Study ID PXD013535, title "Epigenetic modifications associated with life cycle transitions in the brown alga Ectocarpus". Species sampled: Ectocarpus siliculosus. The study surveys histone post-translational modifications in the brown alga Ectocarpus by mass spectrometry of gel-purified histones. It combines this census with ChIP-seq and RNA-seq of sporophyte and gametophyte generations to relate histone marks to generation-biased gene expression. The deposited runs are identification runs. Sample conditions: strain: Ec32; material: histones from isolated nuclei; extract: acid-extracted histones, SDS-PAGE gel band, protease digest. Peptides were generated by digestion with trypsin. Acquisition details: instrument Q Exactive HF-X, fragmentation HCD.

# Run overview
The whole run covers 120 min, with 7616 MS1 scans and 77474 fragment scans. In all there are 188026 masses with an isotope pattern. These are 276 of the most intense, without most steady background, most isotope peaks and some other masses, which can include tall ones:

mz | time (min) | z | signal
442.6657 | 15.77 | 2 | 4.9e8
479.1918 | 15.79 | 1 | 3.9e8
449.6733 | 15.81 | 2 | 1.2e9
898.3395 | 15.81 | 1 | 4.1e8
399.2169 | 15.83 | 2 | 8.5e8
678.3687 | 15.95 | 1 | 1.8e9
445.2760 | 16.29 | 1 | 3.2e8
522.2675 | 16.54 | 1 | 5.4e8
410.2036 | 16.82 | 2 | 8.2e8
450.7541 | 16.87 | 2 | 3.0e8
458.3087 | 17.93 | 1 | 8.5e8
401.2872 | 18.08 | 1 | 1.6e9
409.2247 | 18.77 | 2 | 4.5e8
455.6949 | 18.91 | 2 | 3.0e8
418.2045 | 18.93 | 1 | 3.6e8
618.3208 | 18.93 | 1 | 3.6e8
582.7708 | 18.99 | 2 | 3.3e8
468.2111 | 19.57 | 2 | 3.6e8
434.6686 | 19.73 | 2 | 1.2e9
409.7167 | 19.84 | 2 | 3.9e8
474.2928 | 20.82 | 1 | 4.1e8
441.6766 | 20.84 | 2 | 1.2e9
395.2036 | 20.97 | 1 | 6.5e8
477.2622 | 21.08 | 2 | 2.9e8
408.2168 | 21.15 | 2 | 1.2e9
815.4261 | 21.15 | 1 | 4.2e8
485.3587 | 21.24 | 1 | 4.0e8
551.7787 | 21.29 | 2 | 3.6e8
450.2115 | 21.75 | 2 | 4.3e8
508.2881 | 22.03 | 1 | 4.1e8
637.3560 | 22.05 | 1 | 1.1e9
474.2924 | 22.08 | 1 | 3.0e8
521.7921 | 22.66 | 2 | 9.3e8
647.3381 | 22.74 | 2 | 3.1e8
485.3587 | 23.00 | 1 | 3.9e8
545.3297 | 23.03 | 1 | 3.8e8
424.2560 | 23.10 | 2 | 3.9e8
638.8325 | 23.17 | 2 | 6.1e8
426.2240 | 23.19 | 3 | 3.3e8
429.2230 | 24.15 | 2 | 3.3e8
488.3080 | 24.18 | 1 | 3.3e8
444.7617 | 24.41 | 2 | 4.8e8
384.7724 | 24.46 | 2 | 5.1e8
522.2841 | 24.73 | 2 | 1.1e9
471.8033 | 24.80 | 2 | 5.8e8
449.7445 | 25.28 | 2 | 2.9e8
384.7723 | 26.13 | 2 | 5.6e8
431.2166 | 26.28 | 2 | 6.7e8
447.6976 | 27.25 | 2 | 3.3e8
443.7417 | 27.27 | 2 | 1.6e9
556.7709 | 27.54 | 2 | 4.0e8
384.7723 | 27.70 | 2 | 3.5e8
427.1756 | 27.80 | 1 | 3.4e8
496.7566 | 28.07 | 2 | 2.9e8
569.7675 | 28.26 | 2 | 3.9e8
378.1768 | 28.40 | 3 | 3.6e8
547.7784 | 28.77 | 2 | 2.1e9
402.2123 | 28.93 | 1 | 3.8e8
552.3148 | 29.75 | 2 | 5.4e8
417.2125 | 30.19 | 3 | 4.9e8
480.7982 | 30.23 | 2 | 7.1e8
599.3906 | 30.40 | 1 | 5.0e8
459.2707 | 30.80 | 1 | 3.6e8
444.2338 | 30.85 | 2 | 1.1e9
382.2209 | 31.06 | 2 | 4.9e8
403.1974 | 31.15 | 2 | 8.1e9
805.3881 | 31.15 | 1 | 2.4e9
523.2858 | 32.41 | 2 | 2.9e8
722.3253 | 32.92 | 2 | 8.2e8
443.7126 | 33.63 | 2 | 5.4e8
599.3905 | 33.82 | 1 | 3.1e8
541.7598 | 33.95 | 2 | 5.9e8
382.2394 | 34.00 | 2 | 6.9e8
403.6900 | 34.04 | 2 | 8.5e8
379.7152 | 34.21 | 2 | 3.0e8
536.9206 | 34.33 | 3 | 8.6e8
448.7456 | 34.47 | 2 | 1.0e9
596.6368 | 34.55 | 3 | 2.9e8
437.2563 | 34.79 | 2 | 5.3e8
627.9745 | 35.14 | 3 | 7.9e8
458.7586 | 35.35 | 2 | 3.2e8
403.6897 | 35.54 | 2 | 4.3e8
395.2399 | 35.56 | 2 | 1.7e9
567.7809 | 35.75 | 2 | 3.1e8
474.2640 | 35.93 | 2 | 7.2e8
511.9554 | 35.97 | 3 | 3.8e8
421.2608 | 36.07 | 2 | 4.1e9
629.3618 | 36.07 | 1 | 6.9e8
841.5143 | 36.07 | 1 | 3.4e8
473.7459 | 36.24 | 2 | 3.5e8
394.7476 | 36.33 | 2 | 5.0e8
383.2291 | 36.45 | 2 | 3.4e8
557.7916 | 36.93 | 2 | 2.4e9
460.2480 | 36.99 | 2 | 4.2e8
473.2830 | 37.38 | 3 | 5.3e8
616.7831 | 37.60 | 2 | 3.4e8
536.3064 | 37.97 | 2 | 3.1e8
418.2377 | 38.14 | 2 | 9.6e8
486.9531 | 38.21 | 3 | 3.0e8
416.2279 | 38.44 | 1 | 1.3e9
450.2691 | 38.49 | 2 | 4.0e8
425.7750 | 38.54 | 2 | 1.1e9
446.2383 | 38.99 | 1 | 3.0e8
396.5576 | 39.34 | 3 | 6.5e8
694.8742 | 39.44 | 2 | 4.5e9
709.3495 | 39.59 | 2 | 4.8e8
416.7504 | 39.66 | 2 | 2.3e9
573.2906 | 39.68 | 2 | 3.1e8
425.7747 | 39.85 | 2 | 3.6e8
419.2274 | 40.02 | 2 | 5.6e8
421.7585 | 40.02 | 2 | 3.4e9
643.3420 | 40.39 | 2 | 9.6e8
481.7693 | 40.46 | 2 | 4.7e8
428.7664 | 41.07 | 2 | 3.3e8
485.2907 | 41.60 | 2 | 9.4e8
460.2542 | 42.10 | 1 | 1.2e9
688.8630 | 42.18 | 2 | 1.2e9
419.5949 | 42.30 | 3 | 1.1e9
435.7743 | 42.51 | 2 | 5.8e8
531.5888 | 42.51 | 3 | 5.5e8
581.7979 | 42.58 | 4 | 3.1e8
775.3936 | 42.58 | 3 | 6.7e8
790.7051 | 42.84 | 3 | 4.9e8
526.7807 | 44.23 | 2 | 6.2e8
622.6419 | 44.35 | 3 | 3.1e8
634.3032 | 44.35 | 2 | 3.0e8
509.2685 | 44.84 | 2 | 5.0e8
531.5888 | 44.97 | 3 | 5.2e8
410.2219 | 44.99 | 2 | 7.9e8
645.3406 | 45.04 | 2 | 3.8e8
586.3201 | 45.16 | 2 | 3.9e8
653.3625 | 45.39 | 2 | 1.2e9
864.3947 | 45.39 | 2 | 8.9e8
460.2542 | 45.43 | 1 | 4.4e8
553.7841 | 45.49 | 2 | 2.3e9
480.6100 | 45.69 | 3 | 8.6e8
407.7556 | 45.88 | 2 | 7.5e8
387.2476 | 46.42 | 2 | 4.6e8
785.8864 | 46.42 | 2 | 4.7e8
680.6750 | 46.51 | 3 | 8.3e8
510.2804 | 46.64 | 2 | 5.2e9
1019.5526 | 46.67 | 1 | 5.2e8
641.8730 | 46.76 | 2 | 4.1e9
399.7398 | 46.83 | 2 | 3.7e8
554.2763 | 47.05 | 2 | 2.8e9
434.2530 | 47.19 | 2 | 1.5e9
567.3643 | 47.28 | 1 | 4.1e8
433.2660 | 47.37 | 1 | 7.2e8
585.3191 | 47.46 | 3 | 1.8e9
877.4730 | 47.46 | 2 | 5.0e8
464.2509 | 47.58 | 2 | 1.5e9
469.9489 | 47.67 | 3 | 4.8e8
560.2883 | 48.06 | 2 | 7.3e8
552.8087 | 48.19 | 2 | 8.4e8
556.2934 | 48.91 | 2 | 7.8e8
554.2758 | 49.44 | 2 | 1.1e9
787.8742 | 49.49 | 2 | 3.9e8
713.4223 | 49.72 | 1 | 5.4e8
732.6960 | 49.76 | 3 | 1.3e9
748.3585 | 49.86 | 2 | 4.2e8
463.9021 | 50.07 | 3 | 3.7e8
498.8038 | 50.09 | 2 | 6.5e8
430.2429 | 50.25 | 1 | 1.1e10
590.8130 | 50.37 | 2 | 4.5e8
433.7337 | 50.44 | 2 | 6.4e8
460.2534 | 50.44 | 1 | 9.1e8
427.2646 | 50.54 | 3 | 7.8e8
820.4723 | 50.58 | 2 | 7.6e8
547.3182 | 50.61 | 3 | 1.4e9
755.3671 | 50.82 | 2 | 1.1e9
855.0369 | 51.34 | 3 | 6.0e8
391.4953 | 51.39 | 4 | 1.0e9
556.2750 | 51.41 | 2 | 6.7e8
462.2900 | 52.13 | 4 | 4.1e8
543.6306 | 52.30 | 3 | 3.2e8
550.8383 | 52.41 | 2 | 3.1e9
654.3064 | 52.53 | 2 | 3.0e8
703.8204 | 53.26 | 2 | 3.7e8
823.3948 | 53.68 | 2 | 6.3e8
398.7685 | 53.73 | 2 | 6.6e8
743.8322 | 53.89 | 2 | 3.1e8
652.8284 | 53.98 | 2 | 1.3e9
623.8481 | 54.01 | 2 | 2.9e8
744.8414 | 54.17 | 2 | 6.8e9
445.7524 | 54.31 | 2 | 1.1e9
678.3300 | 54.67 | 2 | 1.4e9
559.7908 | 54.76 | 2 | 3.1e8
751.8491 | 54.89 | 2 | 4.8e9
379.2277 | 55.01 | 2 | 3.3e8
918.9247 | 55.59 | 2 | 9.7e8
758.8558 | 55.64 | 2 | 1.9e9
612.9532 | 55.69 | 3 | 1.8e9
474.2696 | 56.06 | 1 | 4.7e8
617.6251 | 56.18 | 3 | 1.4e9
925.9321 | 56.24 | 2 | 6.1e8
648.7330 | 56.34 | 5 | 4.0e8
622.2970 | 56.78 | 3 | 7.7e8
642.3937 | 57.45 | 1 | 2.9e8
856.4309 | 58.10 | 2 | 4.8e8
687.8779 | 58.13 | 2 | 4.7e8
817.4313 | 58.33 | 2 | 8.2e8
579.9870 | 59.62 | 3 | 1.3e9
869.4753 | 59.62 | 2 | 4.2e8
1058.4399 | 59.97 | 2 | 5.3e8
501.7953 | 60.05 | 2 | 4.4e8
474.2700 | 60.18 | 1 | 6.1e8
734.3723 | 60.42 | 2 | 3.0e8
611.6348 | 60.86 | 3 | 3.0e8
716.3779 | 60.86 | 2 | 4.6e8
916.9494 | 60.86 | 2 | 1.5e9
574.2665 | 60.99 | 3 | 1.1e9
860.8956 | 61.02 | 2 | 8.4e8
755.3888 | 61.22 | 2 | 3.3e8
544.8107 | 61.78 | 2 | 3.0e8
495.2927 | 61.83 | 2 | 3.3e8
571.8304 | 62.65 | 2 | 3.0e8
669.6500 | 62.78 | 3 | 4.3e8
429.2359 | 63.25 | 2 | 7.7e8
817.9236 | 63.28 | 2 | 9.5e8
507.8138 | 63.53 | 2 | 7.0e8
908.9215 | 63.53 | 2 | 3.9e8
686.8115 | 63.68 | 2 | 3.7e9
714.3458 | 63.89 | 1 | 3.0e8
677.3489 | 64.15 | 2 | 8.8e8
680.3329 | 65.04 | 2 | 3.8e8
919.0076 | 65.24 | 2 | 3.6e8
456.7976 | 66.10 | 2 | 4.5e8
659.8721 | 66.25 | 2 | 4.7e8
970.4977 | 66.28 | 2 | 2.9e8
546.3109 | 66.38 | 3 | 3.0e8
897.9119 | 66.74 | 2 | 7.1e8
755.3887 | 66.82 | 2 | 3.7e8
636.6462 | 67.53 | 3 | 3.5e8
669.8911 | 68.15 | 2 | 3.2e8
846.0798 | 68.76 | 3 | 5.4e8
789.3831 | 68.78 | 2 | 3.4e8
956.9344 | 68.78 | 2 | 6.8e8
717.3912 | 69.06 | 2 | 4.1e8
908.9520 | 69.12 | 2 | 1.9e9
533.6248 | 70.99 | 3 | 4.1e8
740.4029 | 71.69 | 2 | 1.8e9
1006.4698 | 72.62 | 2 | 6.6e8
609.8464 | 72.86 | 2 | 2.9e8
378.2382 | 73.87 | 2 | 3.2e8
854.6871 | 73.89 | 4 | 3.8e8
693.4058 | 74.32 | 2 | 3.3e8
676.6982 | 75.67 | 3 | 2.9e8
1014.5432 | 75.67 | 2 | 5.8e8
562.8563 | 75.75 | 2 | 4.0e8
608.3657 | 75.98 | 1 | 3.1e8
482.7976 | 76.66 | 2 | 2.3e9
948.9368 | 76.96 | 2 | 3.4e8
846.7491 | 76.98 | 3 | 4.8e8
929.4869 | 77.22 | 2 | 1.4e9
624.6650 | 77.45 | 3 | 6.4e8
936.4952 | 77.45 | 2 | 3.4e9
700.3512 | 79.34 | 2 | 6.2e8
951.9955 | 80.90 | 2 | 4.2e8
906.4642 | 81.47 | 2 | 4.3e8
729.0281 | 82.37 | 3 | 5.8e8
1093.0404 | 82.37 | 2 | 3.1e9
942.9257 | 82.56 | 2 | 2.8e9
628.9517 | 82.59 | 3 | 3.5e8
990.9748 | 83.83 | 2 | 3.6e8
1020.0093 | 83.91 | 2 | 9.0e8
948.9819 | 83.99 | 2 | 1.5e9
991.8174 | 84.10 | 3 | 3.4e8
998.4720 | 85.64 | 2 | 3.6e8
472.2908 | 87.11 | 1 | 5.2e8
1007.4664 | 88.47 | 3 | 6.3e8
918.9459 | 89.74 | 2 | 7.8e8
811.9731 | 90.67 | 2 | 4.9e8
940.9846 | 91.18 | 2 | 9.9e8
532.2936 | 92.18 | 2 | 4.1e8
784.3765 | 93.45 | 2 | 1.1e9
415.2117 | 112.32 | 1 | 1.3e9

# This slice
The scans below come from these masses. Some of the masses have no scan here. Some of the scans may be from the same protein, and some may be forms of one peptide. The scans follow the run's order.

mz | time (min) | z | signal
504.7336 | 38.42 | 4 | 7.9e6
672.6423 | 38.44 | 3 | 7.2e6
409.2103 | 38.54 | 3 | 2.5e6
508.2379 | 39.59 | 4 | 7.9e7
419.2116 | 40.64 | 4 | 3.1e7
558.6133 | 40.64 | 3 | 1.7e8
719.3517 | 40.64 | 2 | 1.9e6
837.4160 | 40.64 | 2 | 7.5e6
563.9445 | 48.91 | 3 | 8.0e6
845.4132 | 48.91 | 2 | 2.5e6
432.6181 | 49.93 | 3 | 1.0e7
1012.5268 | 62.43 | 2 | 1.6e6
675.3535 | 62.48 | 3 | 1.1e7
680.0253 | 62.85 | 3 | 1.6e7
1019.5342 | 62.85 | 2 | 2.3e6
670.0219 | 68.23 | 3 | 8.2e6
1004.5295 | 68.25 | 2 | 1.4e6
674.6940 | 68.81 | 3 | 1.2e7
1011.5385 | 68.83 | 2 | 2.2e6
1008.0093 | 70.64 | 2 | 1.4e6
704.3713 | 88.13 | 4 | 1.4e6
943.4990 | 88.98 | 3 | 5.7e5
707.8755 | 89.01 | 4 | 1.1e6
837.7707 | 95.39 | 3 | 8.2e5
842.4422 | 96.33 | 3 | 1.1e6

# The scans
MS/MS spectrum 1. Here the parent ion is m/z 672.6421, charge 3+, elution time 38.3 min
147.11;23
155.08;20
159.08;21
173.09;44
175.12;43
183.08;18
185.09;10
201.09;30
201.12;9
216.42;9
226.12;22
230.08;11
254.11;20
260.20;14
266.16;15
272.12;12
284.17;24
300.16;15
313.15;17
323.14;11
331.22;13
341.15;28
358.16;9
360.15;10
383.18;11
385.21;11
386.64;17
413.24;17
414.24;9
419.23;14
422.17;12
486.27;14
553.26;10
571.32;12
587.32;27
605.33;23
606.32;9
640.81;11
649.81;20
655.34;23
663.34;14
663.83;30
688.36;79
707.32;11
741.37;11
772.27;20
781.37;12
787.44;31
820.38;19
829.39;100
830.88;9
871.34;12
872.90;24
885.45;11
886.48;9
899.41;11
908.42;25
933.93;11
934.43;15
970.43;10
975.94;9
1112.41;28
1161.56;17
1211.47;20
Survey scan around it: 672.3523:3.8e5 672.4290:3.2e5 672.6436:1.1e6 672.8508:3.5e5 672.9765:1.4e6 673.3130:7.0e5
ID: EAASPFDHC(cam)DVVTTTTHK
Posterior probability: 0.99
Annotated peaks:
829.39: y14++
688.36: y6
173.09: a2
787.44: y7
201.09: b2
341.15: b4-H2O
1112.41: b10-H2O
587.32: y5
908.42: y16++
284.17: y2
872.90: y15++
147.11: y1
159.08: int. AS
649.81: y11++
772.27: int. PFDHC(cam)D
254.11: b3-H2O
1211.47: b11-H2O
820.38: y14-H2O++
183.08: b2-H2O
1161.56: y10
266.16: y2-H2O
486.27: y4
272.12: b3
707.32: y12++
640.81: y11-H2O++
899.41: y16-H2O++
185.09: int. SP
201.12: int. VT

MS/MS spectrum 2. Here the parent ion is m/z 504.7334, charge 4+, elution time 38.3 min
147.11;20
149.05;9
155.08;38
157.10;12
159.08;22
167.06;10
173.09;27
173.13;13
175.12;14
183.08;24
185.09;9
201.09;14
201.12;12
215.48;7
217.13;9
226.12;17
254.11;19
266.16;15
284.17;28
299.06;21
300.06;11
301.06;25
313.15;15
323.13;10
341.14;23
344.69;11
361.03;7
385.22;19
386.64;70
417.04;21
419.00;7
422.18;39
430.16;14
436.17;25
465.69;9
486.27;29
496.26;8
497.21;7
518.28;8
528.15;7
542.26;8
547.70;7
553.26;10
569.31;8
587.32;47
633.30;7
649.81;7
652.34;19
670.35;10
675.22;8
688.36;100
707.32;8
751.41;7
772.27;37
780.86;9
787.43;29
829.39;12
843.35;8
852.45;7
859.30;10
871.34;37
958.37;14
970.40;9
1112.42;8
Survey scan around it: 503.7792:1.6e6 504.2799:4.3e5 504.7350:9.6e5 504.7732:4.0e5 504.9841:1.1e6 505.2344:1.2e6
Same neutral mass as scan 1, at another charge and at about the same time. Shared peaks include that scan's y2, y4, y5, y6, y7, y11++, y12++ and y14++.
ID: EAASPFDHC(cam)DVVTTTTHK
Posterior probability: 0.99
Annotated peaks:
688.36: y6
587.32: y5
772.27: int. PFDHC(cam)D
486.27: y4
787.43: y7
284.17: y2
173.09: a2
183.08: b2-H2O
341.14: b4-H2O
159.08: int. AS
147.11: y1
385.22: y3
254.11: b3-H2O
266.16: y2-H2O
201.09: b2
173.13: int. VT-CO
201.12: int. VT
157.10: int. SP-CO
829.39: y14++
344.69: y6++
553.26: y14+++
670.35: y6-H2O
185.09: int. SP
780.86: y13++
707.32: y12++
569.31: y5-H2O
1112.42: b10-H2O
649.81: y11++
497.21: int. PFDH
528.15: int. DHC(cam)D

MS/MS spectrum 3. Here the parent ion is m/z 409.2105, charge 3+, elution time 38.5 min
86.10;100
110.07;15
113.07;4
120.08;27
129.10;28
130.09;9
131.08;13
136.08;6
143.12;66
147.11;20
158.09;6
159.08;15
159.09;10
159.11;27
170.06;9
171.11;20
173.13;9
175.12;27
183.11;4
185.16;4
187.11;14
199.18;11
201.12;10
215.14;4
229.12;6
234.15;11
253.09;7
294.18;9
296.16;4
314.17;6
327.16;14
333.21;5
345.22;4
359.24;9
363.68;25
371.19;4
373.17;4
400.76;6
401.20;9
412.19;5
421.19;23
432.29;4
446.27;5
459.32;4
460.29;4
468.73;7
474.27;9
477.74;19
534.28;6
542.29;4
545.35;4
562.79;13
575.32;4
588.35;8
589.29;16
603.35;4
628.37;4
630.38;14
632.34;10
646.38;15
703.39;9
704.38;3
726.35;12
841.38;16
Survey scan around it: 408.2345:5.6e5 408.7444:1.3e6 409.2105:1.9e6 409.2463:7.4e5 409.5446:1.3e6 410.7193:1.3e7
ID: TGLIDHDDLAR
Posterior probability: 0.99
Annotated peaks:
86.10: immonium L/I
143.12: int. GL-CO
175.12: y1
363.68: y6++
421.19: y7++
171.11: int. GL
477.74: y8++
841.38: y7
589.29: y5
110.07: immonium H
159.08: b2
562.79: y10++
131.08: a2
726.35: y6
201.12: int. ID-CO
359.24: y3
474.27: y4
253.09: int. DH
468.73: y8-H2O++
229.12: int. ID
534.28: y9++
158.09: y1-NH3
412.19: y7-H2O++

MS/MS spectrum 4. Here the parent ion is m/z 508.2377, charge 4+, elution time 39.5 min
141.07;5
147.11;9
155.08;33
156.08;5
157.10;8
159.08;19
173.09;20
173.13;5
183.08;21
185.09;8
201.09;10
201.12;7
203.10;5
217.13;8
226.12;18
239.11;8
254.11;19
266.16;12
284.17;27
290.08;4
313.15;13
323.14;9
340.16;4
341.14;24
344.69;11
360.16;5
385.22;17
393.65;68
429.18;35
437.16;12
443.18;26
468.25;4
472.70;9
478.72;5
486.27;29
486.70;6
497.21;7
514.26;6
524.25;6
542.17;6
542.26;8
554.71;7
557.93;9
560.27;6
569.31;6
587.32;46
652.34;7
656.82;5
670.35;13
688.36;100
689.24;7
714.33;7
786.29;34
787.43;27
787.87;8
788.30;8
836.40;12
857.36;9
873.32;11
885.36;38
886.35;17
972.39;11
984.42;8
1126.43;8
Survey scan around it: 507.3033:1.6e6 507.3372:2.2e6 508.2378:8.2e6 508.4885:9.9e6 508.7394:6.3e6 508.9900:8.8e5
Against scan 2, this peptide measures about 14.02 Da heavier. The peaks in common include scan 2's y1, y2, y3, y4, y5, y6, y6++ and y7. Moved by the same mass, divided by the ion's charge: scan 2's y11++ to 656.82, y12++ to 714.33, y13++ to 787.87, y14++ to 836.40, y14+++ to 557.93.
ID: EAASPFDHC(pam)DVVTTTTHK
Posterior probability: 0.70
Annotated peaks:
688.36: y6
587.32: y5
786.29: int. PFDHC(pam)D
486.27: y4
284.17: y2
787.43: y7
341.14: b4-H2O
183.08: b2-H2O
173.09: a2
254.11: b3-H2O
159.08: int. AS
385.22: y3
670.35: y6-H2O
266.16: y2-H2O
836.40: y14++
344.69: y6++
201.09: b2
147.11: y1
557.93: y14+++
239.11: int. TH
787.87: y13++
185.09: int. SP
157.10: int. SP-CO
1126.43: b10-H2O
714.33: y12++
201.12: int. VT
497.21: int. PFDH
569.31: y5-H2O
542.17: int. DHC(pam)D
173.13: int. VT-CO
656.82: y11++
360.16: int. PFD
141.07: int. AS-H2O
203.10: int. TT
340.16: int. TTH
290.08: int. C(pam)D
468.25: y4-H2O

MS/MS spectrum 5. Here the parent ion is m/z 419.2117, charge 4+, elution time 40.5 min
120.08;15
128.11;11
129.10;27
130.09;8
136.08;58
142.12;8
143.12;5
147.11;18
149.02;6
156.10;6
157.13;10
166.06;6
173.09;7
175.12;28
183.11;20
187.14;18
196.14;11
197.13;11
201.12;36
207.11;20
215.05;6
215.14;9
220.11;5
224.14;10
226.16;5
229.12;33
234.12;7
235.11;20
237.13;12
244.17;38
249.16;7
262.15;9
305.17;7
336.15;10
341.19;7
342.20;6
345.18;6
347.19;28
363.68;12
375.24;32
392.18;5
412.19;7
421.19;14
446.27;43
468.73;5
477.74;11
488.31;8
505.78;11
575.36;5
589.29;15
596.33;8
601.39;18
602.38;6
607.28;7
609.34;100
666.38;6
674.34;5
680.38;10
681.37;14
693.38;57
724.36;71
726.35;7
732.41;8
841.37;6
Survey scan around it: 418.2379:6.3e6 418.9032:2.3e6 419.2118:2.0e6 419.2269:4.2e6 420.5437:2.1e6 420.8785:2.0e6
Compared with scan 3, this peptide measures about 448.21 Da heavier. The peaks in common include scan 3's y1, y5, y6, y6++, y7, y7++ and y8++. Moved by the same mass: scan 3's b2 to 607.28 (b6 here).
ID: VHPDTGLIDHDDLAR
Posterior probability: 0.90
Annotated peaks:
175.12: y1
589.29: y5
421.19: y7++
237.13: b2
363.68: y6++
477.74: y8++
607.28: b6
726.35: y6
412.19: y7-H2O++
841.37: y7
468.73: y8-H2O++
Probable co-eluting peptide: LDYALSR [z=2] - b2 229.12, y2 262.15, y3 375.24, b3 392.18, y4 446.27, y5 609.34, y6 724.36

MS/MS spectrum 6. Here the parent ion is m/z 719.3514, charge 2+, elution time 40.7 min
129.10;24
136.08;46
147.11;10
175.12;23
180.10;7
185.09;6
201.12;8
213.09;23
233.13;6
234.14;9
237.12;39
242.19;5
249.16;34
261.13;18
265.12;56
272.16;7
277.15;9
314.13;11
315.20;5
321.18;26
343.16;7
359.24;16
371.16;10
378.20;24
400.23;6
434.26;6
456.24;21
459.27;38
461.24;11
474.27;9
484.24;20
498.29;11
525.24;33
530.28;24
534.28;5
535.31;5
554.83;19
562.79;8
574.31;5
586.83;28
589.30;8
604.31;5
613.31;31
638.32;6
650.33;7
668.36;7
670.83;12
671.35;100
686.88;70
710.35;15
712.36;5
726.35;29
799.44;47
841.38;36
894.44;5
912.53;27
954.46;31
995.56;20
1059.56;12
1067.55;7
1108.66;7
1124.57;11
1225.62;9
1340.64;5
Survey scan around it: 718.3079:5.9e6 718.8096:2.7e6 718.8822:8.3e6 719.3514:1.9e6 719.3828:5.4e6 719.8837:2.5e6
Compared with scan 3, this peptide measures about 212.08 Da heavier. Shared peaks include scan 3's y1, y3, y4, y5, y6, y7, y9++ and y10++. Moved by the same mass: that scan's b2 to 371.16 (b4 here).
ID: PDTGLIDHDDLAR
Posterior probability: 0.99
Annotated peaks:
841.38: y7
613.31: y11++
954.46: y8
726.35: y6
213.09: b2
175.12: y1
456.24: a5
484.24: b5
359.24: y3
710.35: precursor-H2O++
670.83: y12++
314.13: b3
1124.57: y10
371.16: b4
1225.62: y11
474.27: y4
562.79: y10++
589.30: y5
272.16: int. TGL
1067.55: y9
343.16: a4
185.09: a2
712.36: b7
604.31: y11-H2O++
534.28: y9++
1340.64: y12

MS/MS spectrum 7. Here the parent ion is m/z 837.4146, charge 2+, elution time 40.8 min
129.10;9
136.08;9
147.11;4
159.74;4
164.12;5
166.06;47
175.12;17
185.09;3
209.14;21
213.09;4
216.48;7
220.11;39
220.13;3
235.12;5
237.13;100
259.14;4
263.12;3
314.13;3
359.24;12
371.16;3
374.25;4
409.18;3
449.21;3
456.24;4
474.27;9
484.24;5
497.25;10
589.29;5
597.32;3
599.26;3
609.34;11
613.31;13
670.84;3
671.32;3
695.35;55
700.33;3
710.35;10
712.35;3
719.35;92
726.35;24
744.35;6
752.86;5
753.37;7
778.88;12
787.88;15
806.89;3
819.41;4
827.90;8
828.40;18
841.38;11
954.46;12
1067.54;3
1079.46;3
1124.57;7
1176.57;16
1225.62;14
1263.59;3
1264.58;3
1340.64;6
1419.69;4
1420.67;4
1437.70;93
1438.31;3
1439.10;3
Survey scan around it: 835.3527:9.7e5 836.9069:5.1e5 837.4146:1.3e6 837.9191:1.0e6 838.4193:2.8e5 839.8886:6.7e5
The same neutral mass as scan 5, at another charge and at about the same time. Recurring here: scan 5's b2, y1, y5, y6 and y7.
ID: VHPDTGLIDHDDLAR
Posterior probability: 0.99
Annotated peaks:
237.13: b2
1437.70: y13
719.35: y13++
726.35: y6
209.14: a2
175.12: y1
787.88: y14++
1225.62: y11
613.31: y11++
359.24: y3
954.46: y8
778.88: y14-H2O++
841.38: y7
710.35: y13-H2O++
474.27: y4
1124.57: y10
1340.64: y12
484.24: int. PDTGL
589.29: y5
235.12: int. HP
1420.67: y13-NH3
213.09: int. PD
1419.69: y13-H2O
1067.54: y9
371.16: int. PDTG
449.21: b4
314.13: int. PDT
185.09: int. PD-CO
597.32: int. PDTGLI

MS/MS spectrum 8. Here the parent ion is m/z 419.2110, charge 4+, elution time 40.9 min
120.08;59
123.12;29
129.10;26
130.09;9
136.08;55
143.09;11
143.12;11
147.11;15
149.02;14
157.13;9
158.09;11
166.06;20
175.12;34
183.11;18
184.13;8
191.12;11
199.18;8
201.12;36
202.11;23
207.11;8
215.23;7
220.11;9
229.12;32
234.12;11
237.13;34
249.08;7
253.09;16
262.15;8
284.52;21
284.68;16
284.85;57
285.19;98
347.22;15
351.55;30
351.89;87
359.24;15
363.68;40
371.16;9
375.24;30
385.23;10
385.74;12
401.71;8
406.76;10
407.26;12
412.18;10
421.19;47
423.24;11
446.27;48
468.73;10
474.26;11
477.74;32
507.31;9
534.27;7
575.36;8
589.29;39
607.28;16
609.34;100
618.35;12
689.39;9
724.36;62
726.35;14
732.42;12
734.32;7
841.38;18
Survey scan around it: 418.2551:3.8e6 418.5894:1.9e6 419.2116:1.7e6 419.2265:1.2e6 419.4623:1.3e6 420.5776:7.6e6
Same neutral mass as scan 7, at another charge and at about the same time. The peaks in common include that scan's b2, y1, y3, y4, y5, y6 and y7.
ID: VHPDTGLIDHDDLAR
Posterior probability: 0.99
Annotated peaks:
421.19: y7++
363.68: y6++
589.29: y5
237.13: b2
175.12: y1
477.74: y8++
841.38: y7
607.28: b6
359.24: y3
726.35: y6
158.09: y1-NH3
474.26: y4
412.18: y7-H2O++
468.73: y8-H2O++
371.16: int. PDTG
534.27: y9++
Probable co-eluting peptide: LDYALSR [z=2] - b2 229.12, y3 375.24, y4 446.27, y5 609.34, y6 724.36

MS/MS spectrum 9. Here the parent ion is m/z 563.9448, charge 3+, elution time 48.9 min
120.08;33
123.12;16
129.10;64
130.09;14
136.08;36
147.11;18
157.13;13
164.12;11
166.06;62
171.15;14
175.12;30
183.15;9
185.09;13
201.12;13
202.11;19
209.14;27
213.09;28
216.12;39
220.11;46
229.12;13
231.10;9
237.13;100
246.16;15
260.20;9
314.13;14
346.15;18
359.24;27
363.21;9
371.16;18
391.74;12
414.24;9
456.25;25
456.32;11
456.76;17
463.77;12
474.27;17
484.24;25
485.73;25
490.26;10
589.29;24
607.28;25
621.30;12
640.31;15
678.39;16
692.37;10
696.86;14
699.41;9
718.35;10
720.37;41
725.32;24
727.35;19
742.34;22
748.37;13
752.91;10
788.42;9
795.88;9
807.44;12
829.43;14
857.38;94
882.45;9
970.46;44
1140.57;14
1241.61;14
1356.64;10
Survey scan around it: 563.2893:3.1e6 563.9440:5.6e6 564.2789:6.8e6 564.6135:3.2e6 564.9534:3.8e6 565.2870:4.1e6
Relative to scan 5, this peptide measures about 15.99 Da heavier. The peaks in common include scan 5's b2, b6, y1 and y5. Moved by the same mass, divided by the ion's charge: that scan's y6 to 742.34, y7 to 857.38, y8++ to 485.73.
ID: VHPDTGLIDH(ox)DDLAR
Posterior probability: 0.90
Annotated peaks:
237.13: b2
857.38: y7
970.46: y8
720.37: b7
175.12: y1
213.09: int. PD
209.14: a2
359.24: y3
607.28: b6
484.24: int. PDTGL
485.73: y8++
725.32: y6-NH3
589.29: y5
742.34: y6
727.35: y13++
371.16: int. PDTG
474.27: y4
246.16: y2
1140.57: y10
314.13: int. PDT
1241.61: y11
201.12: int. ID-CO
185.09: int. PD-CO
229.12: int. ID
718.35: y13-H2O++
692.37: a7
1356.64: y12
795.88: y14++

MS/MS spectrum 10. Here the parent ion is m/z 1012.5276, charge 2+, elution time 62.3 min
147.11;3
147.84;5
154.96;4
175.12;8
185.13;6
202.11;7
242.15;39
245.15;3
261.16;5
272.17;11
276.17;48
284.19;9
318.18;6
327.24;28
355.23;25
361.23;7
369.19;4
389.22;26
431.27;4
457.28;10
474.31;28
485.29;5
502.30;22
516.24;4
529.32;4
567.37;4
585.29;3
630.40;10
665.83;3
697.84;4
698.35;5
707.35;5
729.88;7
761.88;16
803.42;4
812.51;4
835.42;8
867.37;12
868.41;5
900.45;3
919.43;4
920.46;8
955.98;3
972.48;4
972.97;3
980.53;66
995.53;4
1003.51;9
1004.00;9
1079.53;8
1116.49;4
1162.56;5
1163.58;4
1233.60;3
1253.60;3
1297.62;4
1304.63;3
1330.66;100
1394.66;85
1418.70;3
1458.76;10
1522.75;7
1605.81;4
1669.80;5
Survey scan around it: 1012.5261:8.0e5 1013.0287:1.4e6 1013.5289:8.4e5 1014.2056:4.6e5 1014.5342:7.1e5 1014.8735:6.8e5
ID: LAGLFKPAM(ox)VIC(cam)GGSAYPR
Posterior probability: 0.99
Annotated peaks:
1330.66: y13-CH4SO
1394.66: y13
980.53: precursor-CH4SO++
242.15: b3
327.24: a4
474.31: a5
389.22: int. AGLF
355.23: b4
502.30: b5
761.88: y14++
867.37: y8
272.17: y2
630.40: b6
1458.76: y14-CH4SO
1003.51: precursor-H2O++
1004.00: precursor-NH3++
835.42: y15++
920.46: y17++
1079.53: y10
175.12: y1
1522.75: y14
729.88: y14-CH4SO++
318.18: int. GLF
185.13: b2
707.35: y7
1669.80: y15
697.84: y13++
1297.62: y12
1605.81: y15-CH4SO
803.42: y15-CH4SO++
1233.60: y12-CH4SO
955.98: y18++

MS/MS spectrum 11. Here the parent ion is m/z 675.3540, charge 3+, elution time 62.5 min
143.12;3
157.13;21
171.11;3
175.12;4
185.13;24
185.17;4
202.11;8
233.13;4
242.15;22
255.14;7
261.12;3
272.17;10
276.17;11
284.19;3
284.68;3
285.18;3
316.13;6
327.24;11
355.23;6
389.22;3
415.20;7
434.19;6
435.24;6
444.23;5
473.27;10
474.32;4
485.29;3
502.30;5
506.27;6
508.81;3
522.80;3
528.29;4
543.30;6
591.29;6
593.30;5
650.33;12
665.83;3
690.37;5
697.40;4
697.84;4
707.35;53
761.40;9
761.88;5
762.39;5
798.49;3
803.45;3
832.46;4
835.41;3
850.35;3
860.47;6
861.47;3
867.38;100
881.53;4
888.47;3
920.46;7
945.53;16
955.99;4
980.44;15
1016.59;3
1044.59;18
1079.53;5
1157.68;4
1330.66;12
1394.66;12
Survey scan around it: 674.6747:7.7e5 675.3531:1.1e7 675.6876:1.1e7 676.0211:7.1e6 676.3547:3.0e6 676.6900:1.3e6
Same neutral mass as scan 10, in a different charge state and at about the same time. The peaks in common include scan 10's y8, y10, y13, y13++, y14++, y15++, y17++ and y18++.
ID: LAGLFKPAM(ox)VIC(cam)GGSAYPR
Posterior probability: 0.99
Annotated peaks:
867.38: y8
707.35: y7
185.13: b2
242.15: b3
157.13: a2
1044.59: b10
945.53: b9
650.33: y6
1394.66: y13
1330.66: y13-CH4SO
276.17: int. FK
327.24: a4
272.17: y2
473.27: b9++
255.14: y2-NH3
920.46: y17++
415.20: int. PAM(ox)V
434.19: y8++
355.23: b4
506.27: y4
316.13: int. PAM(ox)
435.24: y3
761.88: y14++
593.30: y5
1079.53: y10
444.23: int. KPAM(ox)
502.30: b5
175.12: y1
1157.68: b11
697.84: y13++
233.13: int. YP-CO
881.53: b9-CH4SO
955.99: y18++
528.29: int. PAM(ox)VI
835.41: y15++
850.35: y8-NH3
888.47: y17-CH4SO++
1016.59: a10
389.22: int. AGLF
261.12: int. YP
665.83: y13-CH4SO++
171.11: int. GL
143.12: int. GL-CO
798.49: b8
522.80: b10++

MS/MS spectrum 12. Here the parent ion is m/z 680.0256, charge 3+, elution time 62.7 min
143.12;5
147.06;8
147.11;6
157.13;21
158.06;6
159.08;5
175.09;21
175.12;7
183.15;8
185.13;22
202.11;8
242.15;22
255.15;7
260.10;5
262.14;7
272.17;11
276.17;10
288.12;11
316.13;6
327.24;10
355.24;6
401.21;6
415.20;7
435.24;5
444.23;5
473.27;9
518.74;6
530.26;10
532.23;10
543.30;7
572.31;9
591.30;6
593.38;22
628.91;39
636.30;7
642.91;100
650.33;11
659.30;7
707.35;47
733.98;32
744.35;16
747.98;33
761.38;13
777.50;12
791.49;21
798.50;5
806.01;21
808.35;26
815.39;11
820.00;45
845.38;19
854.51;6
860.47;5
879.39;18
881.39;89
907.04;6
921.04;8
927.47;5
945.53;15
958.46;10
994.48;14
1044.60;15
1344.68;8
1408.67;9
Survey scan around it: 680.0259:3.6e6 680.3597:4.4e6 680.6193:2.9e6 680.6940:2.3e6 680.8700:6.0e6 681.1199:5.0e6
Against scan 10, the neutral mass is about 14.01 Da heavier. Shared peaks include scan 10's b2, b3, b4, y1, y2 and y7. Shifted by that mass, divided by the ion's charge: that scan's y8 to 881.39, y13 to 1408.67, y17++ to 927.47.
ID: LAGLFKPAM(ox)VIC(pam)GGSAYPR
Posterior probability: 0.90
Annotated peaks:
881.39: y8
707.35: y7
185.13: b2
242.15: b3
157.13: a2
945.53: b9
1044.60: b10
994.48: y9
650.33: y6
272.17: y2
327.24: a4
473.27: b9++
1408.67: y13
1344.68: y13-CH4SO
255.15: y2-NH3
175.12: y1
415.20: int. PAM(ox)V
316.13: int. PAM(ox)
355.24: b4
927.47: y17++
444.23: int. KPAM(ox)
435.24: y3

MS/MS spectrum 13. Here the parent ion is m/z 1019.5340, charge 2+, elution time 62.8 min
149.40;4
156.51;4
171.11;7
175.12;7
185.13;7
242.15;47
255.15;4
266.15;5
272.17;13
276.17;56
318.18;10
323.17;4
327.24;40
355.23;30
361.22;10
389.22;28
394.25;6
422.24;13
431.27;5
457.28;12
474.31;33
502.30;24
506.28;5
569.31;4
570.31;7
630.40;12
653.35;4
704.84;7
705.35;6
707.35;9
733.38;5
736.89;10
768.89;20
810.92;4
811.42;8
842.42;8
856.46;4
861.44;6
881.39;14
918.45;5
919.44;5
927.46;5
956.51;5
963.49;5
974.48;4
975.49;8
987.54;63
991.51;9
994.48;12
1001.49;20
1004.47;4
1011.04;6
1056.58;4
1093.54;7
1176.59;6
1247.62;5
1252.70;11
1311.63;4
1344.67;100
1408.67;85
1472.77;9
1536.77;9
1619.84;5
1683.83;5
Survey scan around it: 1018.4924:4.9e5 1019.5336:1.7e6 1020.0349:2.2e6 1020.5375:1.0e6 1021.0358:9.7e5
The same neutral mass as scan 12, at another charge and at about the same time. Recurring here: that scan's b3, b4, y1, y2, y7, y8, y9 and y13.
ID: LAGLFKPAM(ox)VIC(pam)GGSAYPR
Posterior probability: 0.90
Annotated peaks:
1344.67: y13-CH4SO
1408.67: y13
987.54: precursor-CH4SO++
242.15: b3
327.24: a4
474.31: a5
355.23: b4
389.22: int. AGLF
502.30: b5
768.89: y14++
881.39: y8
272.17: y2
994.48: y9
630.40: b6
736.89: y14-CH4SO++
318.18: int. GLF
1536.77: y14
1472.77: y14-CH4SO
707.35: y7
842.42: y15++
1093.54: y10
185.13: b2
704.84: y13++
175.12: y1
1176.59: y11-CH4SO
1247.62: y12-CH4SO
1619.84: y15-CH4SO
1683.83: y15
506.28: y4
1311.63: y12
255.15: y2-NH3

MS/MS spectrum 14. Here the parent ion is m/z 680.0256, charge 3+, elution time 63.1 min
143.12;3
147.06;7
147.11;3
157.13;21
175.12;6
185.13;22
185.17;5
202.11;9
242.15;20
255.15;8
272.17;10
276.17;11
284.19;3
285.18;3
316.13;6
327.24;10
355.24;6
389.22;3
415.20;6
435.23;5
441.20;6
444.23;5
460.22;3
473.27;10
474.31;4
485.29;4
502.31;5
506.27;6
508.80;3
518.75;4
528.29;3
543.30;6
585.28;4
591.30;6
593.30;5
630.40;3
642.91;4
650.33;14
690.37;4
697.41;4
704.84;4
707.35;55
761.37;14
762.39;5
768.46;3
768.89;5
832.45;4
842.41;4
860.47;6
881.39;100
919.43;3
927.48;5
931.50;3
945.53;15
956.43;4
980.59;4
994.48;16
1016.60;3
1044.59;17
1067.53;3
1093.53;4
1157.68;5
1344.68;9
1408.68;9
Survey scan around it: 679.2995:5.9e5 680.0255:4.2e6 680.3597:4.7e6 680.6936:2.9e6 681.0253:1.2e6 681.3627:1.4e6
The same precursor as scan 12 and at about the same time. Shared peaks include scan 12's y2, y3, y6, y7, y8, y9, y13 and y17++.
ID: LAGLFKPAM(ox)VIC(pam)GGSAYPR
Posterior probability: 0.85
Next best: LAGLFKP(ox)AMVIC(pam)GGSAYPR (prob. 0.05)
The site of the modification is ambiguous.
Annotated peaks (top candidate):
881.39: y8
707.35: y7
185.13: b2
157.13: a2
242.15: b3
1044.59: b10
994.48: y9
945.53: b9
650.33: y6
276.17: int. FK
272.17: y2
473.27: b9++
327.24: a4
1408.68: y13
1344.68: y13-CH4SO
255.15: y2-NH3
441.20: y8++
316.13: int. PAM(ox)
175.12: y1
355.24: b4
415.20: int. PAM(ox)V
506.27: y4
593.30: y5
768.89: y14++
1157.68: b11
927.48: y17++
444.23: int. KPAM(ox)
502.31: b5
435.23: y3
980.59: b10-CH4SO
704.84: y13++
842.41: y15++
528.29: int. PAM(ox)VI
630.40: b6
389.22: int. AGLF
1016.60: a10

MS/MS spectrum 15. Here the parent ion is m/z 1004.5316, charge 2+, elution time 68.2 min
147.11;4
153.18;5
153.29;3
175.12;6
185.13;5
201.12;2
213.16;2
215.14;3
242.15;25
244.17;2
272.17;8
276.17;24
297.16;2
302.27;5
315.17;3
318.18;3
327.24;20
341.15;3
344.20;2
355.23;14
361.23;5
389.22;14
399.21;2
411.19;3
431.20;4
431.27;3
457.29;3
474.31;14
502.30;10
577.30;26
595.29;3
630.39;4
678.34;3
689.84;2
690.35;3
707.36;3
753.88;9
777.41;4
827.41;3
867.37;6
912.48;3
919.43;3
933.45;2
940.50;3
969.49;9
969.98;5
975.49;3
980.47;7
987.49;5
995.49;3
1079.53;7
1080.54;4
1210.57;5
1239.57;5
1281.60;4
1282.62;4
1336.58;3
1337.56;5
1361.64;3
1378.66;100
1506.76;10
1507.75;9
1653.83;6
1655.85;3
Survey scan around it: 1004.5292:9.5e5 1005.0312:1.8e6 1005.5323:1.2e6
Relative to scan 11, the neutral mass is about 15.99 Da lighter. Recurring here: scan 11's b3, b4, b5, y1, y2, y7, y8 and y10. Shifted by that mass, divided by the ion's charge: that scan's y13 to 1378.66, y13++ to 689.84, y14++ to 753.88, y15++ to 827.41, y17++ to 912.48.
ID: LAGLFKPAMVIC(cam)GGSAYPR
Posterior probability: 0.99
Annotated peaks:
1378.66: y13
242.15: b3
276.17: int. FK
327.24: a4
355.23: b4
389.22: int. AGLF
474.31: a5
1506.76: y14
502.30: b5
753.88: y14++
272.17: y2
980.47: y9
1079.53: y10
1653.83: y15
867.37: y8
175.12: y1
1210.57: y11
185.13: b2
1281.60: y12
630.39: b6
707.36: y7
318.18: int. GLF
1361.64: y13-NH3
827.41: y15++
912.48: y17++
213.16: int. VI
689.84: y13++
399.21: int. PAMV
344.20: int. MVI

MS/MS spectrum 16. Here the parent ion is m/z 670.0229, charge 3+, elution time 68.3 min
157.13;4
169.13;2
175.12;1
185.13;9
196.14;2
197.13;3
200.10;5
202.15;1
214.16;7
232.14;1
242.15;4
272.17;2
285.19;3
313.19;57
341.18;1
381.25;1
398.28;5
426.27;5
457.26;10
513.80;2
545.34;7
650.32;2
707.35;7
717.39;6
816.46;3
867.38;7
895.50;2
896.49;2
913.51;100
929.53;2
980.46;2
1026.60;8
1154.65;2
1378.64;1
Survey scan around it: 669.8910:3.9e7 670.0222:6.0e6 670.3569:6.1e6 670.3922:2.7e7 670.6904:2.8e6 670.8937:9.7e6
Same neutral mass as scan 15, in a different charge state and at about the same time. The peaks in common include that scan's b2, b3, y1, y2, y7, y8 and y9.
ID: LAGLFKPAMVIC(cam)GGSAYPR
Posterior probability: 0.99
Annotated peaks:
185.13: b2
867.38: y8
707.35: y7
214.16: a3
242.15: b3
157.13: a2
929.53: b9
980.46: y9
650.32: y6
272.17: y2
175.12: y1
Probable co-eluting peptide: IAQIPVGDSLLGR [z=2] - y2 232.14, b3 313.19, b4 426.27, y5 545.34, y7 717.39, y8 816.46, y9 913.51, y10 1026.60, y11 1154.65

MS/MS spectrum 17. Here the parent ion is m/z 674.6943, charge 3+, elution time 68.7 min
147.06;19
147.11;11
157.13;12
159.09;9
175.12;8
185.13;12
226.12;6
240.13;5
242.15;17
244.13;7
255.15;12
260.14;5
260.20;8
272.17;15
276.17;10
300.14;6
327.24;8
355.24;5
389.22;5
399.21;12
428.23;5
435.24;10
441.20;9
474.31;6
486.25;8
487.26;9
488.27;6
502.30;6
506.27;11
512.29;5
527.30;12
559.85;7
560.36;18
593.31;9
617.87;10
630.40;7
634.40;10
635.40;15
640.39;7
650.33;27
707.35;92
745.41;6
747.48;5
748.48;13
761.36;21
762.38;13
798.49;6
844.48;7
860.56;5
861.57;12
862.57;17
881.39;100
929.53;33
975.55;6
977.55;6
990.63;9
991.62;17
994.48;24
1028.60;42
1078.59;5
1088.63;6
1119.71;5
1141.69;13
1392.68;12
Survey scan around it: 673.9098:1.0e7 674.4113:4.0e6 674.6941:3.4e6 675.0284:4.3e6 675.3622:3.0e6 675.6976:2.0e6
Compared with scan 15, the neutral mass is about 14.01 Da heavier. Shared peaks include that scan's b2, b3, b4, b5, b6, y1, y2 and y7. Shifted by that mass: that scan's y8 to 881.39, y9 to 994.48, y13 to 1392.68.
ID: LAGLFKPAMVIC(pam)GGSAYPR
Posterior probability: 0.90
Annotated peaks:
881.39: y8
707.35: y7
1028.60: b10
929.53: b9
650.33: y6
994.48: y9
242.15: b3
272.17: y2
1141.69: b11
255.15: y2-NH3
157.13: a2
185.13: b2
1392.68: y13
399.21: int. PAMV
506.27: y4
276.17: int. FK
435.24: y3
441.20: y8++
593.31: y5
175.12: y1
327.24: a4
630.40: b6
502.30: b5
300.14: int. PAM
798.49: b8
474.31: a5
512.29: int. PAMVI
355.24: b4

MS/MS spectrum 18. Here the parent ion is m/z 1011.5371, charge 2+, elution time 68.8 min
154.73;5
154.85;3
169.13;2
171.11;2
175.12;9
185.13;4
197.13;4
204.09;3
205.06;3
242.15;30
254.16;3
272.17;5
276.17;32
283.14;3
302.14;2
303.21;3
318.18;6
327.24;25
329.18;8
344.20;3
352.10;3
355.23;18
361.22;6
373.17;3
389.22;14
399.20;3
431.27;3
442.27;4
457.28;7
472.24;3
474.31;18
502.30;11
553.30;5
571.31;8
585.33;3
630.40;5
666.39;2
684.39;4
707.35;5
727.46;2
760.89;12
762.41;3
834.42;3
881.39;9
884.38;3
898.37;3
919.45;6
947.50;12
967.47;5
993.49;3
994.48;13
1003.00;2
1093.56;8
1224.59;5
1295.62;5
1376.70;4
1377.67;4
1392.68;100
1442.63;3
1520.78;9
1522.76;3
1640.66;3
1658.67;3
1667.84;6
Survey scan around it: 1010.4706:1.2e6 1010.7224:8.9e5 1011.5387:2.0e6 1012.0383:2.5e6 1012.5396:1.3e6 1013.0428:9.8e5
The same neutral mass as scan 17, in a different charge state and at about the same time. The peaks in common include scan 17's b5, b6, y1, y2, y7, y8, y9 and y13.
ID: LAGLFKPAMVIC(pam)GGSAYPR
Posterior probability: 0.90
Annotated peaks:
1392.68: y13
276.17: int. FK
242.15: b3
327.24: a4
355.23: b4
474.31: a5
389.22: int. AGLF
994.48: y9
760.89: y14++
502.30: b5
1520.78: y14
175.12: y1
881.39: y8
1093.56: y10
1667.84: y15
318.18: int. GLF
630.40: b6
1295.62: y12
707.35: y7
272.17: y2
1224.59: y11
185.13: b2
254.16: y2-H2O
834.42: y15++
344.20: int. MVI
399.20: int. PAMV
171.11: int. GL
727.46: b7

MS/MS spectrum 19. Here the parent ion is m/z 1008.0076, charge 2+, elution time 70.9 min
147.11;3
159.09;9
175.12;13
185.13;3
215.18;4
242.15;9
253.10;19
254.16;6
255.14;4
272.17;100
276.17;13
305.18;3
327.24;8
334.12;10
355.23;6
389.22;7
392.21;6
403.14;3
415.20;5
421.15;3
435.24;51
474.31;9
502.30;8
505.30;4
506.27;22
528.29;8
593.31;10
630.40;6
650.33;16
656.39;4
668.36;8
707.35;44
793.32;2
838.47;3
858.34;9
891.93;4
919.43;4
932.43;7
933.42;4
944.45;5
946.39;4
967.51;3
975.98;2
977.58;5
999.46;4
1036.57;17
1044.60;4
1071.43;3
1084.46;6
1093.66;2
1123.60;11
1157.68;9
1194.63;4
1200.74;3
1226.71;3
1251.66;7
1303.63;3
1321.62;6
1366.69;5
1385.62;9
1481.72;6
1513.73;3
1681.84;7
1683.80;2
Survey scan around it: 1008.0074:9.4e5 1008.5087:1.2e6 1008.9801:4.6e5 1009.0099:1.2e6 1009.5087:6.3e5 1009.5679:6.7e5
Compared with scan 11, the neutral mass is about 9.04 Da lighter. The peaks in common include scan 11's b11, y1, y2, y3, y4, y5, y6 and y7. Moved by the same mass: that scan's y8 to 858.34, y13 to 1385.62.
ID: LAGLFKPAM(ox)VIC(triox)GGSAYPR
Posterior probability: 0.90
Annotated peaks:
272.17: y2
435.24: y3
707.35: y7
506.27: y4
650.33: y6
175.12: y1
276.17: int. FK
593.31: y5
474.31: a5
858.34: y8
242.15: b3
1157.68: b11
1385.62: y13
528.29: int. PAM(ox)VI
502.30: b5
327.24: a4
389.22: int. AGLF
355.23: b4
254.16: y2-H2O
1321.62: y13-CH4SO
630.40: b6
415.20: int. PAM(ox)V
255.14: y2-NH3
1513.73: y14
185.13: b2

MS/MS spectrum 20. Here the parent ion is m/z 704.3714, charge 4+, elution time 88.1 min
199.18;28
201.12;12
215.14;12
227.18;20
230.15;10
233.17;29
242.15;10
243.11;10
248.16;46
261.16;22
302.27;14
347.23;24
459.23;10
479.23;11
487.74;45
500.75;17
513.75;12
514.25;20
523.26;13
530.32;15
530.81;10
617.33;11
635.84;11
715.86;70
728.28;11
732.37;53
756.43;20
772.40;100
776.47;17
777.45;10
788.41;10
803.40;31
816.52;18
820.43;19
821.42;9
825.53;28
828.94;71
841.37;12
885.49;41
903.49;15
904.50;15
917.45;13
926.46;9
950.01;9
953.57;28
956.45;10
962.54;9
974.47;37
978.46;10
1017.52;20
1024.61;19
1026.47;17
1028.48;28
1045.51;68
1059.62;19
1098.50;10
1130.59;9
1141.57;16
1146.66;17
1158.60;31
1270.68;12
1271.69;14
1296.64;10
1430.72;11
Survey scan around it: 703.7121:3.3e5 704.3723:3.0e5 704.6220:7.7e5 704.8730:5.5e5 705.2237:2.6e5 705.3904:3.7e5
ID: FREIADANGALLLC(cam)DMAHISGLVVTK
Posterior probability: 0.99
Annotated peaks:
772.40: y14++
828.94: y15++
715.86: y13++
1045.51: b10
732.37: b6
248.16: y2
487.74: b9++
885.49: y16++
974.47: b9
1158.60: b11
803.40: b7
199.18: int. LL-CO
1028.48: b10-NH3
953.57: y9
347.23: y3
514.25: b10-H2O++
227.18: int. LL
1017.52: a10
820.43: y15-NH3++
1024.61: y10
816.52: y8
1141.57: b11-NH3
1271.69: y12 isotope
523.26: b10++
917.45: b8
201.12: int. IS
215.14: y4-NH3++
1270.68: y12
479.23: b9-NH3++
1430.72: y13
635.84: y12++
243.11: int. ANG
956.45: b9-H2O
242.15: int. GAL
230.15: y2-H2O
459.23: b8++
1130.59: a11

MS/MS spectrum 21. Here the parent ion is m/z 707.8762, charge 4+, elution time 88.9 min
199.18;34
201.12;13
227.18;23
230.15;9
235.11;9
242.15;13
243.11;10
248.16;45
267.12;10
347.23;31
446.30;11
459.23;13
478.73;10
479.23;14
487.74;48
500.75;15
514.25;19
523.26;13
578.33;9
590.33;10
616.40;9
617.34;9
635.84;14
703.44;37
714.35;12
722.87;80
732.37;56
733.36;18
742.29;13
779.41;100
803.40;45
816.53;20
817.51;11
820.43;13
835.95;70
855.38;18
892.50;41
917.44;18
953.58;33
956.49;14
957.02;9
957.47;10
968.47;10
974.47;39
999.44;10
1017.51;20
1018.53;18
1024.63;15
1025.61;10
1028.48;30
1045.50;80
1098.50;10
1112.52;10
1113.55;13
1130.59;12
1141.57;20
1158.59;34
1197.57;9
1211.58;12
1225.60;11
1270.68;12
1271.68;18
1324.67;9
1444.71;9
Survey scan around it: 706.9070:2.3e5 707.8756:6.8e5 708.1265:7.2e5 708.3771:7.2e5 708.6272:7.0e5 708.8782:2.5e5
Compared with scan 20, this peptide measures about 14.02 Da heavier. Shared peaks include scan 20's b11, y2, y3, y8, y9, y10, y12 and y12++. Shifted by that mass, divided by the ion's charge: that scan's y13 to 1444.71, y13++ to 722.87, y14++ to 779.41, y15++ to 835.95, y16++ to 892.50.
ID: FREIADANGALLLC(pam)DMAHISGLVVTK
Posterior probability: 0.90
Annotated peaks:
779.41: y14++
1045.50: b10
722.87: y13++
835.95: y15++
732.37: b6
487.74: b9++
803.40: b7
248.16: y2
892.50: y16++
974.47: b9
703.44: y7
1158.59: b11
199.18: int. LL-CO
953.58: y9
347.23: y3
1028.48: b10-NH3
227.18: int. LL
816.53: y8
1141.57: b11-NH3
1017.51: a10
514.25: b10-H2O++
917.44: b8
1271.68: b12
1024.63: y10
635.84: y12++
479.23: b9-NH3++
201.12: int. IS
242.15: int. GAL
459.23: b8++
523.26: b10++
1270.68: y12
714.35: b6-H2O
1130.59: a11
446.30: y4
478.73: b9-H2O++
243.11: int. ANG
617.34: b5
616.40: y6
578.33: y11++
230.15: y2-H2O
1444.71: y13

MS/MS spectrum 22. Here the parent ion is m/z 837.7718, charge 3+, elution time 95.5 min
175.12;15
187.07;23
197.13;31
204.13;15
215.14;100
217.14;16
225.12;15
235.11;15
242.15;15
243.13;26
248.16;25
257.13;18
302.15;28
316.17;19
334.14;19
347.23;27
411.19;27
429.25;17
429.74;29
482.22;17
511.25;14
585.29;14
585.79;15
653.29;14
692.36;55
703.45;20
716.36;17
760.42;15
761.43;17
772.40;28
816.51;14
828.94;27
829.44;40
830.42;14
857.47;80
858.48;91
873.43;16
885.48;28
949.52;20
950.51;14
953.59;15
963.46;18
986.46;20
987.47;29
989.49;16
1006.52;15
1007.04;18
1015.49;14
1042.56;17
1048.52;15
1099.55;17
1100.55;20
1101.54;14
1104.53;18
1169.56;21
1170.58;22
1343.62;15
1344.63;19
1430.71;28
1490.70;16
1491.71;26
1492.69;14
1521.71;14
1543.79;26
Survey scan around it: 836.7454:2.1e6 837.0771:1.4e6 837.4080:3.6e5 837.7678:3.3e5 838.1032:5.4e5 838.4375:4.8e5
Relative to scan 20, the neutral mass is about 303.16 Da lighter. Recurring here: scan 20's y2, y3, y8, y9, y13, y14++, y15++ and y16++.
ID: EIADANGALLLC(cam)DMAHISGLVVTK
Posterior probability: 0.99
Annotated peaks:
215.14: a2
772.40: y14++
1430.71: y13
885.48: y16++
411.19: b4-H2O
347.23: y3
828.94: y15++
1543.79: y14
243.13: b2
248.16: y2
949.52: y18++
482.22: b5-H2O
1099.55: y21++
953.59: y9
1006.52: y19++
242.15: int. GAL
225.12: b2-H2O
816.51: y8
653.29: b7-H2O
950.51: b10-H2O
Probable co-eluting peptide: VAMLAVTGYLFAEQWHPLYDGK [z=3] - y2 204.13, b3 302.15, y6 692.36, y8 1015.49, y12 1490.70

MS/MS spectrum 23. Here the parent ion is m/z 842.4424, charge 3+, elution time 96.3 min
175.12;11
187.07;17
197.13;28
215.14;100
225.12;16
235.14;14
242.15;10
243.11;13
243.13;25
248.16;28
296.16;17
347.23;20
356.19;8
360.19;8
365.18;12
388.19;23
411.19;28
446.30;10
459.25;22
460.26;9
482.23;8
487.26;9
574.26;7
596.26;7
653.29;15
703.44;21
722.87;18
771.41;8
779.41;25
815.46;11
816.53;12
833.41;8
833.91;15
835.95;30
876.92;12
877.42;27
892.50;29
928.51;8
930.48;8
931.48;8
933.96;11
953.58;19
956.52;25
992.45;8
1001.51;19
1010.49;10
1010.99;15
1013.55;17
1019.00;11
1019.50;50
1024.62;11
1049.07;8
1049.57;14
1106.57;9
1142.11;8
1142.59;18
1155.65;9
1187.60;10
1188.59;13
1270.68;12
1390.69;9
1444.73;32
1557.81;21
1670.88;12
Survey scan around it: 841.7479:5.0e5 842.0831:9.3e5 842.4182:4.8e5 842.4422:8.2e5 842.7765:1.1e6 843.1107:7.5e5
Compared with scan 22, the neutral mass is about 14.01 Da heavier. The peaks in common include that scan's b2, y2, y3, y8 and y9. Shifted by that mass, divided by the ion's charge: scan 22's y13 to 1444.73, y14 to 1557.81, y14++ to 779.41, y15++ to 835.95, y16++ to 892.50.
ID: EIADANGALLLC(pam)DMAHISGLVVTK
Posterior probability: 0.90
Annotated peaks:
215.14: a2
1444.73: y13
835.95: y15++
892.50: y16++
248.16: y2
411.19: b4-H2O
243.13: b2
779.41: y14++
956.52: y18++
1557.81: y14
703.44: y7
347.23: y3
953.58: y9
722.87: y13++
187.07: int. AD
296.16: b3-H2O
1013.55: y19++
225.12: b2-H2O
653.29: b7-H2O
1049.57: y20++ isotope
243.11: int. ANG
816.53: y8
1270.68: y12
1670.88: y15
1024.62: y10
242.15: int. GAL
446.30: y4
1106.57: y21++
1155.65: y11
482.23: b5-H2O
1142.11: y22++
356.19: int. NGAL
1049.07: y20++
596.26: b6-H2O

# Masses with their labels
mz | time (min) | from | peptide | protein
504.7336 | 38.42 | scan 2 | EAASPFDHC(cam)DVVTTTTHK | SHMT2
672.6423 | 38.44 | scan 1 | EAASPFDHC(cam)DVVTTTTHK | SHMT2
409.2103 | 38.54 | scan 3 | TGLIDHDDLAR | SHMT2
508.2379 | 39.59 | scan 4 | EAASPFDHC(pam)DVVTTTTHK (uncertain) | SHMT2, if the peptide is right
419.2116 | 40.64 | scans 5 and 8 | VHPDTGLIDHDDLAR | SHMT2
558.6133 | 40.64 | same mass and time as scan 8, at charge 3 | VHPDTGLIDHDDLAR | SHMT2
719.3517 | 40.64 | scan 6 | PDTGLIDHDDLAR | SHMT2
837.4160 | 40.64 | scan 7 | VHPDTGLIDHDDLAR | SHMT2
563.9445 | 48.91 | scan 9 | VHPDTGLIDH(ox)DDLAR | SHMT2
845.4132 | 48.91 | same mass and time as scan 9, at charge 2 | VHPDTGLIDH(ox)DDLAR | SHMT2
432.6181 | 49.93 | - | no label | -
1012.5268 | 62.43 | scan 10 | LAGLFKPAM(ox)VIC(cam)GGSAYPR | SHMT2
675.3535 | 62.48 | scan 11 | LAGLFKPAM(ox)VIC(cam)GGSAYPR | SHMT2
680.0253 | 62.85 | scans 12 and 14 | LAGLFKPAM(ox)VIC(pam)GGSAYPR | SHMT2
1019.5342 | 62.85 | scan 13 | LAGLFKPAM(ox)VIC(pam)GGSAYPR | SHMT2
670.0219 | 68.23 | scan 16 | LAGLFKPAMVIC(cam)GGSAYPR | SHMT2
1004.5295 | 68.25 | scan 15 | LAGLFKPAMVIC(cam)GGSAYPR | SHMT2
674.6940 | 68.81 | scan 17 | LAGLFKPAMVIC(pam)GGSAYPR | SHMT2
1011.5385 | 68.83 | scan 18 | LAGLFKPAMVIC(pam)GGSAYPR | SHMT2
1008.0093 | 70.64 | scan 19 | LAGLFKPAM(ox)VIC(triox)GGSAYPR | SHMT2
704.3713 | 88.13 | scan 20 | FREIADANGALLLC(cam)DMAHISGLVVTK | SHMT2
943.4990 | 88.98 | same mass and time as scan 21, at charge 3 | FREIADANGALLLC(pam)DMAHISGLVVTK | SHMT2
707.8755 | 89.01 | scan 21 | FREIADANGALLLC(pam)DMAHISGLVVTK | SHMT2
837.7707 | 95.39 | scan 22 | EIADANGALLLC(cam)DMAHISGLVVTK | SHMT2
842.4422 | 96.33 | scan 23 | EIADANGALLLC(pam)DMAHISGLVVTK | SHMT2

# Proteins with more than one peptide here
- Scans 1, 2, 3, 5, 6, 7, 8, 9, 10, 11, 12, 13, 14, 15, 16, 17, 18, 19, 20, 21, 22 and 23: 7 peptides of Serine hydroxymethyltransferase (SHMT2, D8LFD6). These scans cover residues 170-203 and 210-253 of its 471 residues. Scan 4 may belong here too.